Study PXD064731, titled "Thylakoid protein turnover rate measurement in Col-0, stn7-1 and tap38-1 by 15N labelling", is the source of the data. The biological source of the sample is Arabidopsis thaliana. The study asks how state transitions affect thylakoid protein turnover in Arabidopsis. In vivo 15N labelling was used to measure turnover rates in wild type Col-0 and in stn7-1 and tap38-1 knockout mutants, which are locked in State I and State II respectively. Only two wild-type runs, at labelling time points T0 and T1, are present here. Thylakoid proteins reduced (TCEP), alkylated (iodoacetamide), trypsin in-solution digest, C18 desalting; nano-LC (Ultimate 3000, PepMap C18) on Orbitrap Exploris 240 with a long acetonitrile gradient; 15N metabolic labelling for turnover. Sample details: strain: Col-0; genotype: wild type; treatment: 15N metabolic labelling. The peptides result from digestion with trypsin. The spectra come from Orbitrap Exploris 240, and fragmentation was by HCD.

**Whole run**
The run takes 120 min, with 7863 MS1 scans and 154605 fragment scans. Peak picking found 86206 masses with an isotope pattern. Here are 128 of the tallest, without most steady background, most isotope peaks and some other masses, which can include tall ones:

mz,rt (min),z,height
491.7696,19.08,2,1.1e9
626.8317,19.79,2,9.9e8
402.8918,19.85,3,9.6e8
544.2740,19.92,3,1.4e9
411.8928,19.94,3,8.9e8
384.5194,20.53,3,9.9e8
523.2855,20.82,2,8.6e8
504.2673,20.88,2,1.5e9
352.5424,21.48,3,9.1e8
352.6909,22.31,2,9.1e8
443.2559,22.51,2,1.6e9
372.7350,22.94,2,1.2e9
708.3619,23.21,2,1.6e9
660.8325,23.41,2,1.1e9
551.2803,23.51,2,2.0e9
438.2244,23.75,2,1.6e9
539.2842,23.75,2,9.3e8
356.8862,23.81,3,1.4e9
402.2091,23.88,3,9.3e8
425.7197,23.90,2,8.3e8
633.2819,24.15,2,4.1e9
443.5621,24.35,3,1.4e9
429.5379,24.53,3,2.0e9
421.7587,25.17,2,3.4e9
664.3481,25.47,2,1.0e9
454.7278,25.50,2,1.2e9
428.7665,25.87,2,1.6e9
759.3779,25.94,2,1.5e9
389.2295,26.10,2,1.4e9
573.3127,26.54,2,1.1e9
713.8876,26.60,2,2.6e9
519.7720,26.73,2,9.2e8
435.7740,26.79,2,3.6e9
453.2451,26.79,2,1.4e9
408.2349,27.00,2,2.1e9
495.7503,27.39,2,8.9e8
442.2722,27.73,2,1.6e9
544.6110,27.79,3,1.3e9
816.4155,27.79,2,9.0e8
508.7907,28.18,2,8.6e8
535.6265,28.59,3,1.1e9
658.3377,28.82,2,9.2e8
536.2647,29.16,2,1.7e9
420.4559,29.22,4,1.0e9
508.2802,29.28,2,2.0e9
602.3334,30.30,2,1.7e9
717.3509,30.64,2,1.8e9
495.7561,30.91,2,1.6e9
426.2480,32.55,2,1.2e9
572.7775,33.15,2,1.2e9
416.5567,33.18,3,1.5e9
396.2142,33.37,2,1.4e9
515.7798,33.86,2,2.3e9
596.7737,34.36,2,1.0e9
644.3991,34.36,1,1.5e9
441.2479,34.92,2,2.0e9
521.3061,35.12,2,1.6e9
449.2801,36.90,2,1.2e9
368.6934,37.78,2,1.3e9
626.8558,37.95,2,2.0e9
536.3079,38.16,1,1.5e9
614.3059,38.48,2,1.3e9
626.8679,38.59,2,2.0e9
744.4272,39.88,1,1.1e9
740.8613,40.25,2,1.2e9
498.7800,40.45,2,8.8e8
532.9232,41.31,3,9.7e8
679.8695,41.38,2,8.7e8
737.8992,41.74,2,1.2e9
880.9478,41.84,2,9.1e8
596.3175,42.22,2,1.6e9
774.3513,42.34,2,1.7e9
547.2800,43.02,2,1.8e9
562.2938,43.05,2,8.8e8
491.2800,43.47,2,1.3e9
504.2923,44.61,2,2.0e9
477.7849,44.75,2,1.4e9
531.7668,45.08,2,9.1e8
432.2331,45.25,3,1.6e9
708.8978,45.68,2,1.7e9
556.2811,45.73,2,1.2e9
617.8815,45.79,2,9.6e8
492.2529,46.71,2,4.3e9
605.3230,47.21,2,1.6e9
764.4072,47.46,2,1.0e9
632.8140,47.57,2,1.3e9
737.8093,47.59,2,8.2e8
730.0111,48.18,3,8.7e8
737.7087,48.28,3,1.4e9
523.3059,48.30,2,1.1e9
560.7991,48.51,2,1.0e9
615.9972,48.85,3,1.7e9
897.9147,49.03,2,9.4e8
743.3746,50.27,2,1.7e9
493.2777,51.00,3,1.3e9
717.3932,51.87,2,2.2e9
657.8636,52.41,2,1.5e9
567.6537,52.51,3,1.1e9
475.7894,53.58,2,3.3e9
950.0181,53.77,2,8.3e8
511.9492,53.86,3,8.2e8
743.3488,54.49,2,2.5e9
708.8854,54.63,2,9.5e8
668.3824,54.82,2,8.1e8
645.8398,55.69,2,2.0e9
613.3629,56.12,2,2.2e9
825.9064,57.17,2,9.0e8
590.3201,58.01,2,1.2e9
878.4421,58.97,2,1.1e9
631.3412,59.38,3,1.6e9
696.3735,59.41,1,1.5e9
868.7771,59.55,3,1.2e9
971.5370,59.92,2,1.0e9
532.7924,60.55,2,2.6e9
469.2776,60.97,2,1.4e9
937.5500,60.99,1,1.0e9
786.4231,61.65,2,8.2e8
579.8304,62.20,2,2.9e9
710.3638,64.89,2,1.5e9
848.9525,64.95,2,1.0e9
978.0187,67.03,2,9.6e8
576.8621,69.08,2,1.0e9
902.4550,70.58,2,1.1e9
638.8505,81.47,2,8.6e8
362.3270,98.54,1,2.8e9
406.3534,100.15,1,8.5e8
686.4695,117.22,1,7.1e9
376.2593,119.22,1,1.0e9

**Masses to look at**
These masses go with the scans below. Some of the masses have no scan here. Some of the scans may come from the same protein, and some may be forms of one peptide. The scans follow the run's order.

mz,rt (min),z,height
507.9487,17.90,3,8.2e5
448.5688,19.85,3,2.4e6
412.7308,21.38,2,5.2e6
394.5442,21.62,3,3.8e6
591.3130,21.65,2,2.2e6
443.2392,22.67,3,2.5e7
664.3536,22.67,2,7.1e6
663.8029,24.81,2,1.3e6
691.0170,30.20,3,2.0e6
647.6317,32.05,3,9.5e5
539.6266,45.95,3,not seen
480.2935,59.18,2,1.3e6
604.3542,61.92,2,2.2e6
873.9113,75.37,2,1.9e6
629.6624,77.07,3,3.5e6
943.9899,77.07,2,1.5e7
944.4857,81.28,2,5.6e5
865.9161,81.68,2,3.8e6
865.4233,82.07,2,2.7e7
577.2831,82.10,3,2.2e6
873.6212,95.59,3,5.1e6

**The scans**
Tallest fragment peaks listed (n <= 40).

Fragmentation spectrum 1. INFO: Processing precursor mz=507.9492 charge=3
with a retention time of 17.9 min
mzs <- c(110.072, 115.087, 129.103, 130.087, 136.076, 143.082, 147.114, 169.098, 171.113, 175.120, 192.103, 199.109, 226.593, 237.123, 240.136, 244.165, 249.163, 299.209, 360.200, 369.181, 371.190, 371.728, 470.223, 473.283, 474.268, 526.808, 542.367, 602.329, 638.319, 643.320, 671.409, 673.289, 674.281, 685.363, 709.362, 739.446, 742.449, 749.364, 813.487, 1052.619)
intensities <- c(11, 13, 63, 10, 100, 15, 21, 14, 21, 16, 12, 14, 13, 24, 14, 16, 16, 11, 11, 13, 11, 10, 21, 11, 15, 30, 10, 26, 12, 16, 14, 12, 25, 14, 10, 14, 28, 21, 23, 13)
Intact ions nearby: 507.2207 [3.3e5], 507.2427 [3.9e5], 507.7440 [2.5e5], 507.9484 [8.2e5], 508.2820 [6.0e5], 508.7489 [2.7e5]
Match: TPAAEPAAAAEKK[+42.0106]PK
Reliability: 45%
Close rivals: TPAAEPAAAAEK[+42.0106]KPK (45%)
Positional isomers that this scan does not fully resolve.
Fragment annotation, assuming the first: y1-H2O at 129.103, y1-NH3 at 130.087, y1 at 147.114, a2 at 171.113, b2 at 199.109, internal PAA at 240.136, y2 at 244.165, internal PAAE at 369.181, y6++ at 371.728, b5 at 470.223, y14+++ at 474.268, y10++ at 526.808, y4 at 542.367, b7 at 638.319, y5 at 671.409, b8 at 709.362, y6 at 742.449, y7 at 813.487, y10 at 1052.619

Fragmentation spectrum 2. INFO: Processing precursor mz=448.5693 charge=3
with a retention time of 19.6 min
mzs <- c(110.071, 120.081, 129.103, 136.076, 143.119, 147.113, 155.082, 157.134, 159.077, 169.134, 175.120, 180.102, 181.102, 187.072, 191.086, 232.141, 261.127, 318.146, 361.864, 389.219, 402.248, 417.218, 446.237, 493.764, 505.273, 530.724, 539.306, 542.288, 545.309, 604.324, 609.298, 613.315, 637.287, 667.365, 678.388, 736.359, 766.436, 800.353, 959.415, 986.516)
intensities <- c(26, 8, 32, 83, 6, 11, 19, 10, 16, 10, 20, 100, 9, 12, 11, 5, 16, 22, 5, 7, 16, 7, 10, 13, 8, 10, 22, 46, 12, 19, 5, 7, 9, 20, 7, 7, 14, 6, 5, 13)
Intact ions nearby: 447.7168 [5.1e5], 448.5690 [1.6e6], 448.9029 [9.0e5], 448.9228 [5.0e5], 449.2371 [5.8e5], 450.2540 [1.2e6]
Match: IM[+15.9949]PGYVQHGGIR
Reliability: 99%
Fragment annotation: imm(H) at 110.071, imm(Y) at 136.076, internal PG at 155.082, y1 at 175.120, b2 at 261.127, internal PGY at 318.146, y10+++ at 361.864, y4 at 402.248, internal PGYV at 417.218, y9++ at 493.764, y5 at 539.306, y10++ at 542.288, y6 at 667.365, y7 at 766.436, y9 at 986.516

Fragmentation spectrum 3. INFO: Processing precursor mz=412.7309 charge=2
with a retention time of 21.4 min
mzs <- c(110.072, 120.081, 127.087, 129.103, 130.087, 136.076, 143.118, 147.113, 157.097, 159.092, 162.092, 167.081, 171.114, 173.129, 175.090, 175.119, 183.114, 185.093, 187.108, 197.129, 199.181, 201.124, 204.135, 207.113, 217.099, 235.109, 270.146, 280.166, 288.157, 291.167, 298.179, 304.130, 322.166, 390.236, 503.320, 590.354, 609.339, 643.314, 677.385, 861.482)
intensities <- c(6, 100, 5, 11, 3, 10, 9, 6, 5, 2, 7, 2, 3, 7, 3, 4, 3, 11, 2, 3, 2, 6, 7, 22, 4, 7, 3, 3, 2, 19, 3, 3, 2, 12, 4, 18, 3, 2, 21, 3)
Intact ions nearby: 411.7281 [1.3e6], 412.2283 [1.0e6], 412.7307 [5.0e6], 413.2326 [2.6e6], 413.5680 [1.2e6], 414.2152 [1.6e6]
Match: FSSIVSGK
Reliability: 99%
Fragment annotation: imm(F) at 120.081, y1-H2O at 129.103, y1-NH3 at 130.087, y1 at 147.113, internal SI-CO at 173.129, internal SI-H2O at 183.114, y2-NH3 at 187.108, internal SI at 201.124, y2 at 204.135, a2 at 207.113, b2-H2O at 217.099, b2 at 235.109, internal SSI-H2O at 270.146, internal SSI at 288.157, y3 at 291.167, b3-H2O at 304.130, y4 at 390.236, y5 at 503.320, y6 at 590.354, y7 at 677.385

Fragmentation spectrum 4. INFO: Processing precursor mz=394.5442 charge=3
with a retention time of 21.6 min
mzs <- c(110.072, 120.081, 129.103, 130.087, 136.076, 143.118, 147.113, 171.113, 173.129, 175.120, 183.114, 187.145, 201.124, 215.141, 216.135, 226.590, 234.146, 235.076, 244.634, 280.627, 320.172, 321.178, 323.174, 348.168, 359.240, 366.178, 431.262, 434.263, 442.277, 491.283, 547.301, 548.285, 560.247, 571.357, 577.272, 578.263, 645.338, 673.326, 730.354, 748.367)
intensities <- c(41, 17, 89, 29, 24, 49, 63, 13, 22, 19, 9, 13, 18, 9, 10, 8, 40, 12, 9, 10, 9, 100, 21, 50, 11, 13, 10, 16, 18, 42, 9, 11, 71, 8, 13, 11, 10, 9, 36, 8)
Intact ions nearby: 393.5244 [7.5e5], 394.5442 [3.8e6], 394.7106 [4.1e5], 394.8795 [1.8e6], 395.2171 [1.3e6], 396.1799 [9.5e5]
Match: Q[+0.9840]VHPDIGISSK
Reliability: 98%
Fragment annotation: imm(H) at 110.072, y1-H2O at 129.103, y1-NH3 at 130.087, internal IG-CO at 143.118, y1 at 147.113, internal IG at 171.113, a2 at 201.124, y2-H2O at 216.135, y2 at 234.146, b5-H2O++ at 280.627, y3 at 321.178, b3-H2O at 348.168, b3 at 366.178, y4 at 434.263, y5 at 491.283, b5-H2O at 560.247, b5 at 578.263, b6-H2O at 673.326, b7-H2O at 730.354, b7 at 748.367

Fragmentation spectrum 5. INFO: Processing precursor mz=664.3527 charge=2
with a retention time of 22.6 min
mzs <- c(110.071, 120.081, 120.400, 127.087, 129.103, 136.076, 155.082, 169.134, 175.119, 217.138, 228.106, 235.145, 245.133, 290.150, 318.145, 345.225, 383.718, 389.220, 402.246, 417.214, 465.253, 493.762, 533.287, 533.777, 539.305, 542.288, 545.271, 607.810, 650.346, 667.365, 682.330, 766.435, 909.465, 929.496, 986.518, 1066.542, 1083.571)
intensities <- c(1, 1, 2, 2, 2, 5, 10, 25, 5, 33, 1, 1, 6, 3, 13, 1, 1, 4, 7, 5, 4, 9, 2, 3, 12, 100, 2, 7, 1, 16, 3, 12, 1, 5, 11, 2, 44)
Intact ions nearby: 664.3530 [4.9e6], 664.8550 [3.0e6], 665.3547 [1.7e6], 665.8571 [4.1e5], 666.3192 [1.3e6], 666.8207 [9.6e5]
Against scan 2, this peptide measures about 16.00 Da lighter. Recurring here: scan 2's y1, y4, y5, y6, y7, y9, y9++ and y10++. Moved by the same mass: that scan's b2 to 245.133.
Match: IMPGYVQHGGIR
Reliability: 99%
Fragment annotation: imm(H) at 110.071, internal PG-CO at 127.087, imm(Y) at 136.076, internal PG at 155.082, y1 at 175.119, a2 at 217.138, b2 at 245.133, internal PGY at 318.145, y3 at 345.225, y7++ at 383.718, y4 at 402.246, internal PGYV at 417.214, y8++ at 465.253, y9++ at 493.762, y10-NH3++ at 533.777, y5 at 539.305, y10++ at 542.288, internal PGYVQ at 545.271, y11++ at 607.810, y6 at 667.365, internal PGYVQH at 682.330, y7 at 766.435, y8 at 929.496, y9 at 986.518, y10-NH3 at 1066.542, y10 at 1083.571

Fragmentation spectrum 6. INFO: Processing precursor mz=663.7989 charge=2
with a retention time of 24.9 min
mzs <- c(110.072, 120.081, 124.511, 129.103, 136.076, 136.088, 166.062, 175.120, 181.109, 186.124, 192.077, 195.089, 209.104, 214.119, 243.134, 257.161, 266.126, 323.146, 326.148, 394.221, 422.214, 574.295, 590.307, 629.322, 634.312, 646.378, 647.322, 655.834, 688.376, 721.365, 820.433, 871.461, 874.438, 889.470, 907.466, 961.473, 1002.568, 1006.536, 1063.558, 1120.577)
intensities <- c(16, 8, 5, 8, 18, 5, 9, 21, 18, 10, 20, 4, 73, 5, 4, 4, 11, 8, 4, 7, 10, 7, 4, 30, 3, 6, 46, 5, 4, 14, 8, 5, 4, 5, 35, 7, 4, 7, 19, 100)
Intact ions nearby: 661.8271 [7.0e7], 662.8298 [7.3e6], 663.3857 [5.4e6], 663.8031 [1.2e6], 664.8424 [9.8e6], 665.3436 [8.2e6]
Match: SDYSDAANSIGAR
Reliability: 90%
Fragment annotation: imm(Y) at 136.076, y1 at 175.120, y7 at 688.376, y9 at 874.438, y10 at 961.473

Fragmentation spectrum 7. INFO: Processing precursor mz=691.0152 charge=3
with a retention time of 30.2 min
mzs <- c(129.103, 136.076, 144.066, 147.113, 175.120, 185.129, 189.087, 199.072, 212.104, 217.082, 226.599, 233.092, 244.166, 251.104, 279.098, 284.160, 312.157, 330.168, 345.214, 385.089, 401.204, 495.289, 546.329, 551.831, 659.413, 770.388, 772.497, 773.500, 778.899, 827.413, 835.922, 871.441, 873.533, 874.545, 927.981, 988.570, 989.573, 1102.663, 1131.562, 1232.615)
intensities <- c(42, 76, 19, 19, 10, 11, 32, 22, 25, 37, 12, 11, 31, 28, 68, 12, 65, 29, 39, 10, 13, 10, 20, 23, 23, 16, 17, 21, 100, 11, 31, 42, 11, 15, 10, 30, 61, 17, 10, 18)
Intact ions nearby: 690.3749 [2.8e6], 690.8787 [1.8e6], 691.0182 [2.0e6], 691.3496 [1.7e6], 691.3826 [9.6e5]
Match: DTIANPNLTNC[+57.0215]ENRIPTK
Reliability: 90%
Fragment annotation: y1-H2O at 129.103, y1 at 147.113, internal IA at 185.129, a2 at 189.087, b2-H2O at 199.072, internal NP at 212.104, b2 at 217.082, b3-H2O at 312.157, b3 at 330.168, y3 at 345.214, b4 at 401.204, y13-NH3++ at 770.388, y13++ at 778.899, y14-NH3++ at 827.413, y14++ at 835.922, y15++ at 871.441, y16++ at 927.981, y9 at 1131.562, y10 at 1232.615

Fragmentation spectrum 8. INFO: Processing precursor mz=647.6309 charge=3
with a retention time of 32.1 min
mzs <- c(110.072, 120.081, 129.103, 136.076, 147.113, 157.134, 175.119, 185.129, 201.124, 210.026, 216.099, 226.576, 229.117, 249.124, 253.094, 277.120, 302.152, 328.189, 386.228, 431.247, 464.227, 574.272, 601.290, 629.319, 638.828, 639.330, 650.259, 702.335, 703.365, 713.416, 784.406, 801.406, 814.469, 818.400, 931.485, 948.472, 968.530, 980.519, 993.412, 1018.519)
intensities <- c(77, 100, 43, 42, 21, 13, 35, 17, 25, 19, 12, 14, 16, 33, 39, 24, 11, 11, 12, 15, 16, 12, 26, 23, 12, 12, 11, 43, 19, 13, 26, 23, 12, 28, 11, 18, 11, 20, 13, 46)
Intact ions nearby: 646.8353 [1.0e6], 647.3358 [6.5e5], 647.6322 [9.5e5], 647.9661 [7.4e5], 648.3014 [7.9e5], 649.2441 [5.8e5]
Match: HDYYAAGSQFVTHTMGR
Reliability: 99%
Fragment annotation: imm(H) at 110.072, imm(F) at 120.081, imm(Y) at 136.076, y1 at 175.119, internal VT at 201.124, internal SQ at 216.099, b2 at 253.094, y4 at 464.227, y5 at 601.290, b5 at 650.259, y6 at 702.335, y7 at 801.406, y8 at 948.472, b9 at 993.412

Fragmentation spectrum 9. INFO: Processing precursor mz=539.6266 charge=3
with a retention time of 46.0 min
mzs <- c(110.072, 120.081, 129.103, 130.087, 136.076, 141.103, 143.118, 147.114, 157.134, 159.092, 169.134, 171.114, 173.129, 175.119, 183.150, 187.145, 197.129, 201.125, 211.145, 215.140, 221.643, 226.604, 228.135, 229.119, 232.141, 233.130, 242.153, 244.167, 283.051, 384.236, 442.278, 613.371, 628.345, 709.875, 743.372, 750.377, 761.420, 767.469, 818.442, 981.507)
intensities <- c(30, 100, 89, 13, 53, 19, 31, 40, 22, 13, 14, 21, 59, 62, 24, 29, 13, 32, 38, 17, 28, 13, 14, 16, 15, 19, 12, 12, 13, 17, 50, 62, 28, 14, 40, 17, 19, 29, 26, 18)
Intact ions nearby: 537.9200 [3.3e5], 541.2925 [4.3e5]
Match: KAFIDVSIDGEPIGR
Reliability: 90%
Fragment annotation: imm(F) at 120.081, y1 at 175.119, y4++ at 221.643, y2 at 232.141, y4 at 442.278, y6 at 628.345, y7 at 743.372, b7 at 761.420

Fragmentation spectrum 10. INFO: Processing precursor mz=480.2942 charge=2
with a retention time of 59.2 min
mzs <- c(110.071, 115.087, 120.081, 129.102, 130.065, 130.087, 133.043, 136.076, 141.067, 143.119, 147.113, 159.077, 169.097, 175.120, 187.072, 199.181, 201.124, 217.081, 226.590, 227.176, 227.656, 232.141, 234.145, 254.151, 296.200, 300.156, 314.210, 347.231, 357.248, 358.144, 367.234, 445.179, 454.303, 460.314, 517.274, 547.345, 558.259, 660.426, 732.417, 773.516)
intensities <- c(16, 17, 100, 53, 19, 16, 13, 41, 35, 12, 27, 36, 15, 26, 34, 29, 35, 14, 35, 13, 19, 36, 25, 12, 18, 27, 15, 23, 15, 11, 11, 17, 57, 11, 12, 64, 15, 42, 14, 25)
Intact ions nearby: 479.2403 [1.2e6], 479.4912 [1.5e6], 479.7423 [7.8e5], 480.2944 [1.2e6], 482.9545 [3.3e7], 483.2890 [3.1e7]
Match: ADLLSILSK
Reliability: 99%
Fragment annotation: y1-H2O at 129.102, y1-NH3 at 130.087, y1 at 147.113, a2 at 159.077, b2 at 187.072, y2 at 234.145, internal LLS-H2O at 296.200, b3 at 300.156, internal LLS at 314.210, y3 at 347.231, y4 at 460.314, y5 at 547.345, y6 at 660.426, y7 at 773.516

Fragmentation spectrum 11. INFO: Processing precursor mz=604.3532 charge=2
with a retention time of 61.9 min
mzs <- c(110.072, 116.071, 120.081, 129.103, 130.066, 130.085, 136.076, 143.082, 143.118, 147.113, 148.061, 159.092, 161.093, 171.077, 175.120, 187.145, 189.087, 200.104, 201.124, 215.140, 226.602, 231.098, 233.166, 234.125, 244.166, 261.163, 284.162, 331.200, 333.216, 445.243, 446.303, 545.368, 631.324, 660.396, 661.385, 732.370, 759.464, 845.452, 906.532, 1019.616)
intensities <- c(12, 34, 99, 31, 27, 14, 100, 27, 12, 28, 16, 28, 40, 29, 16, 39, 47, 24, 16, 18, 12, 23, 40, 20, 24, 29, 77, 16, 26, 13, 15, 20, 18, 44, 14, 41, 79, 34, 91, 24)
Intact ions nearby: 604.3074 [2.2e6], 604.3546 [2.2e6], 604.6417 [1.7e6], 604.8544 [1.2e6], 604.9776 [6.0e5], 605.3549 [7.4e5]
Match: STLFVDVLSVK
Reliability: 99%
Fragment annotation: imm(F) at 120.081, y1-H2O at 129.103, y1-NH3 at 130.085, y1 at 147.113, a2 at 161.093, b2-H2O at 171.077, internal TL-CO at 187.145, b2 at 189.087, internal LS at 201.124, internal TL at 215.140, internal LF-CO at 233.166, internal LF at 261.163, b3-H2O at 284.162, y3 at 333.216, y4 at 446.303, y5 at 545.368, y6 at 660.396, y7 at 759.464, y8 at 906.532, y9 at 1019.616
Probable second peptide in the scan: AQVEEFYVITWNSPK/3 at m/z 604.31, with b2 at 200.104, y2 at 244.166, y3 at 331.200, y4 at 445.243, y5 at 631.324, y6 at 732.370, y7 at 845.452

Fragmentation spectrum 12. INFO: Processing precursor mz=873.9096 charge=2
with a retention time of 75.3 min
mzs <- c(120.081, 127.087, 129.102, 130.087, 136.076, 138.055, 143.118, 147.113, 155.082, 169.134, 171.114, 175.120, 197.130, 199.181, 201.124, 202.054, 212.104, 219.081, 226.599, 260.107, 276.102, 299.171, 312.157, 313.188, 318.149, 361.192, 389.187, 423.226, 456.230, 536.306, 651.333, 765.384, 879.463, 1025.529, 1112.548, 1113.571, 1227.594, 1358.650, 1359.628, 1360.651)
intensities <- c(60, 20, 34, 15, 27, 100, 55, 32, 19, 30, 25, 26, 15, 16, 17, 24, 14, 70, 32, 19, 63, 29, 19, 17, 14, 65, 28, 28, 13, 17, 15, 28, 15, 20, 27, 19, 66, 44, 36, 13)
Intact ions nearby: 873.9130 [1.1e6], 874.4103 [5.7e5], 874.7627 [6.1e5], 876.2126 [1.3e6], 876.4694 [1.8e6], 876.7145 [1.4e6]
Match: AM[+15.9949]GIMN[+0.9840]SFINDIFEK
Reliability: 99%
Fragment annotation: imm(F) at 120.081, y1-H2O at 129.102, y1-NH3 at 130.087, internal GI-CO at 143.118, y1 at 147.113, b2-CH4SO at 155.082, internal GI at 171.114, b3-CH4SO at 212.104, b2 at 219.081, b3 at 276.102, internal M[+15.9949]GI at 318.149, a4 at 361.192, b4 at 389.187, y3 at 423.226, b5-CH4SO at 456.230, y4 at 536.306, y5 at 651.333, y6 at 765.384, y8 at 1025.529, y9 at 1112.548, y10 at 1227.594, y11 at 1358.650

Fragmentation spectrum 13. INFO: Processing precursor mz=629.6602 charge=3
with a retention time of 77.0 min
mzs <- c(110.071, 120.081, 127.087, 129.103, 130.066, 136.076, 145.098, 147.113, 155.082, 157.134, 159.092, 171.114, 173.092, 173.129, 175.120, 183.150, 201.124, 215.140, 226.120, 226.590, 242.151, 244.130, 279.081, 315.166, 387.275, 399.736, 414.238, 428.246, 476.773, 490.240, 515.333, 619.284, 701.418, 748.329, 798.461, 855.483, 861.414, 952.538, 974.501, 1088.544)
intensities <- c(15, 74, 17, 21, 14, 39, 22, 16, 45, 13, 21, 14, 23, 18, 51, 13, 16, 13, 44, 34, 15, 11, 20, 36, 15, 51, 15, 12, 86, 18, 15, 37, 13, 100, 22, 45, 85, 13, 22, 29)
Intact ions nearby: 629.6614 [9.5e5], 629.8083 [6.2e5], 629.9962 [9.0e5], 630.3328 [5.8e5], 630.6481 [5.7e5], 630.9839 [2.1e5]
Match: ATAAVGSLQNLIEEWER
Reliability: 99%
Fragment annotation: a2 at 145.098, b2-H2O at 155.082, imm(W) at 159.092, internal AV at 171.114, b2 at 173.092, internal SL-CO at 173.129, y1 at 175.120, internal SL at 201.124, b3-H2O at 226.120, internal LQ at 242.151, b3 at 244.130, b4 at 315.166, b5 at 414.238, y3 at 490.240, y4 at 619.284, y5 at 748.329, y6 at 861.414, y7 at 974.501, y8 at 1088.544

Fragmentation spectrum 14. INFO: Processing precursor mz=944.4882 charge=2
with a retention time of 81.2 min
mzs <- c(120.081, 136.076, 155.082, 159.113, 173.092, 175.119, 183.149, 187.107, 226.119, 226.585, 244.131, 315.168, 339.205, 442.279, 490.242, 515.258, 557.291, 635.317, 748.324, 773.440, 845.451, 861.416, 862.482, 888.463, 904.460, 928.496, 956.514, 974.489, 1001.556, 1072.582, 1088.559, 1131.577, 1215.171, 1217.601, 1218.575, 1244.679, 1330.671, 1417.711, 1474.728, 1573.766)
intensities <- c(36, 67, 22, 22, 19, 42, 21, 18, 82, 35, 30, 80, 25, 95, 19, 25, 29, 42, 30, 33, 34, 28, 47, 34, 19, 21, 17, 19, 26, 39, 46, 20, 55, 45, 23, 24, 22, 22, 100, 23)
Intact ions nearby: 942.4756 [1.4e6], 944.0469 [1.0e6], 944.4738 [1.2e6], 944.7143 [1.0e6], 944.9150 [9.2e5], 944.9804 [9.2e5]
Relative to scan 13, this peptide measures about 1.00 Da heavier. Shared peaks include scan 13's b3, b4, y1, y3, y5, y6, y7 and y8.
Match: ATAAVGSLQ[+0.9840]NLIEEWER
Reliability: 95%
Fragment annotation: b2-H2O at 155.082, b2 at 173.092, y1 at 175.119, b3-H2O at 226.119, b3 at 244.131, b4 at 315.168, y3 at 490.242, y5 at 748.324, y6 at 861.416, y7 at 974.489, y8 at 1088.559, y9 at 1217.601, y10 at 1330.671, y11 at 1417.711, y12 at 1474.728, y13 at 1573.766

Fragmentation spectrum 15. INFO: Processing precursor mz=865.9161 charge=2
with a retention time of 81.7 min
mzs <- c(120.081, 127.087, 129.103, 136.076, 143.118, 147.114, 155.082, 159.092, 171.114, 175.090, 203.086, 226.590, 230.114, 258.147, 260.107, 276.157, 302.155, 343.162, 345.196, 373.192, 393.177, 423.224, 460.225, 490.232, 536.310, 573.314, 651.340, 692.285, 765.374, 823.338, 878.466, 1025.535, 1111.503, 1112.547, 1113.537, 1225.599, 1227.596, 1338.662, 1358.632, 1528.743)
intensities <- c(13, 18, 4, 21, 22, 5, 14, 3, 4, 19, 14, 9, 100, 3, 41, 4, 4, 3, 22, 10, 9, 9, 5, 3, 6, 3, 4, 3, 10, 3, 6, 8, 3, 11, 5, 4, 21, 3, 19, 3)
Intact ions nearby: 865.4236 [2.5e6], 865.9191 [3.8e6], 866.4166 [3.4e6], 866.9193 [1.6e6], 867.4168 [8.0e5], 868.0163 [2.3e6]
Against scan 12, the neutral mass is about 15.99 Da lighter. Shared peaks include that scan's y1, y3, y4, y5, y6, y8, y10 and y11. Shifted by that mass: that scan's b4 to 373.192.
Match: AMGIMN[+0.9840]SFINDIFEK
Reliability: 95%
Fragment annotation: imm(F) at 120.081, y1-H2O at 129.103, internal GI-CO at 143.118, y1 at 147.114, internal GI at 171.114, a2 at 175.090, b2 at 203.086, y2-H2O at 258.147, b3 at 260.107, y2 at 276.157, internal MGI at 302.155, internal IND at 343.162, a4 at 345.196, b4 at 373.192, y3 at 423.224, internal FIND at 490.232, y4 at 536.310, y5 at 651.340, y6 at 765.374, y7 at 878.466, y8 at 1025.535, y10 at 1227.596, y11 at 1358.632, y13 at 1528.743

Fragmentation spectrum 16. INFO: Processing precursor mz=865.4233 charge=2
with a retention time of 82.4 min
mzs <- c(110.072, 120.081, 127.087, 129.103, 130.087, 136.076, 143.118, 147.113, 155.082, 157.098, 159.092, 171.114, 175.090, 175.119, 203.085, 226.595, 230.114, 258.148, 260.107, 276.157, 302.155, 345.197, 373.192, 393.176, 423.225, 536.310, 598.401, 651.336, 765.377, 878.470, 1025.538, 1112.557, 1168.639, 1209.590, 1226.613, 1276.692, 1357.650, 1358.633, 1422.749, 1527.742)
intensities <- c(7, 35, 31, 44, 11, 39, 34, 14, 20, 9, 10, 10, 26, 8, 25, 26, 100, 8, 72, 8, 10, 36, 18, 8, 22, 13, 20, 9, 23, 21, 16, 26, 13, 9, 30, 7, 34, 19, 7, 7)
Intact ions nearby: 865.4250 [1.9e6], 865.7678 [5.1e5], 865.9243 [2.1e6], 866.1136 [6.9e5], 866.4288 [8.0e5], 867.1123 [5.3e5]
Relative to scan 15, this peptide measures about 0.99 Da lighter. Shared peaks include scan 15's y1, y2, y3, y4, y5, y6, y7 and y8. Shifted by that mass: scan 15's y10 to 1226.613, y11 to 1357.650, y13 to 1527.742.
Match: AMGIMNSFINDIFEK
Reliability: 99%
Fragment annotation: imm(F) at 120.081, y1-H2O at 129.103, y1-NH3 at 130.087, internal GI-CO at 143.118, y1 at 147.113, internal GI at 171.114, a2 at 175.090, b2 at 203.085, y2-H2O at 258.148, b3 at 260.107, y2 at 276.157, internal MGI at 302.155, a4 at 345.197, b4 at 373.192, y3 at 423.225, y4 at 536.310, y5 at 651.336, y6 at 765.377, y7 at 878.470, y8 at 1025.538, y9 at 1112.557, y10-NH3 at 1209.590, y10 at 1226.613, y11 at 1357.650, y13 at 1527.742

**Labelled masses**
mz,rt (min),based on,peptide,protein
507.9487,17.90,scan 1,TPAAEPAAAAEKK[+42.0106]PK (site uncertain),At5g22880
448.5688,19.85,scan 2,IM[+15.9949]PGYVQHGGIR,CYP26-2
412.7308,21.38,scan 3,FSSIVSGK,CYP26-2
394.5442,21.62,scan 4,Q[+0.9840]VHPDIGISSK,At5g22880 (or a close relative)
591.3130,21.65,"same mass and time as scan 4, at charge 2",Q[+0.9840]VHPDIGISSK,At5g22880 (or a close relative)
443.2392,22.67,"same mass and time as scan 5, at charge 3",IMPGYVQHGGIR,CYP26-2
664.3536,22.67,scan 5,IMPGYVQHGGIR,CYP26-2
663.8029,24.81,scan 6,SDYSDAANSIGAR,TYRAAT2
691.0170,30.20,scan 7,DTIANPNLTNC[+57.0215]ENRIPTK,CYP26-2
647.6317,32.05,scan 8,HDYYAAGSQFVTHTMGR,TYRAAT2
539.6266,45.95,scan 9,KAFIDVSIDGEPIGR,CYP26-2
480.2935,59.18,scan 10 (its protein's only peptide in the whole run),ADLLSILSK,Malonyl-CoA decarboxylase family protein (A0A178UST6) (rests on one peptide)
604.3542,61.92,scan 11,STLFVDVLSVK,TYRAAT2 (or a close relative)
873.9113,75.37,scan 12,AM[+15.9949]GIMN[+0.9840]SFINDIFEK,At5g22880 (or a close relative)
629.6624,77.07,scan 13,ATAAVGSLQNLIEEWER,CYP26-2
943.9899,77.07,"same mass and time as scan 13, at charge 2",ATAAVGSLQNLIEEWER,CYP26-2
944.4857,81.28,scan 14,ATAAVGSLQ[+0.9840]NLIEEWER,CYP26-2
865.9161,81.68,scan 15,AMGIMN[+0.9840]SFINDIFEK,At5g22880 (or a close relative)
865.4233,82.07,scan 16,AMGIMNSFINDIFEK,At5g22880 (or a close relative)
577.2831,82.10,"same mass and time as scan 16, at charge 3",AMGIMNSFINDIFEK,At5g22880 (or a close relative)
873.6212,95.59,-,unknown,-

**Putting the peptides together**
- Scans 1, 4, 12, 15 and 16: 3 peptides of Histone H2B.10 (At5g22880, Q9FFC0). These scans cover residues 17-31 and 68-93 of its 145 residues. 2 of the peptides could also come from a close relative.
- Scans 2, 3, 5, 7, 9, 13 and 14: 5 peptides of Peptidyl-prolyl cis-trans isomerase CYP26-2, chloroplastic (CYP26-2, F4HTT6). These scans cover residues 75-107, 124-131, 144-155 and 164-180 of its 317 residues.
- Scans 6, 8 and 11: 3 peptides of Arogenate dehydrogenase 2, chloroplastic (TYRAAT2, Q9LMR3). These scans cover residues 90-102, 142-152 and 229-245 of its 358 residues. 1 of the peptides could also come from a close relative.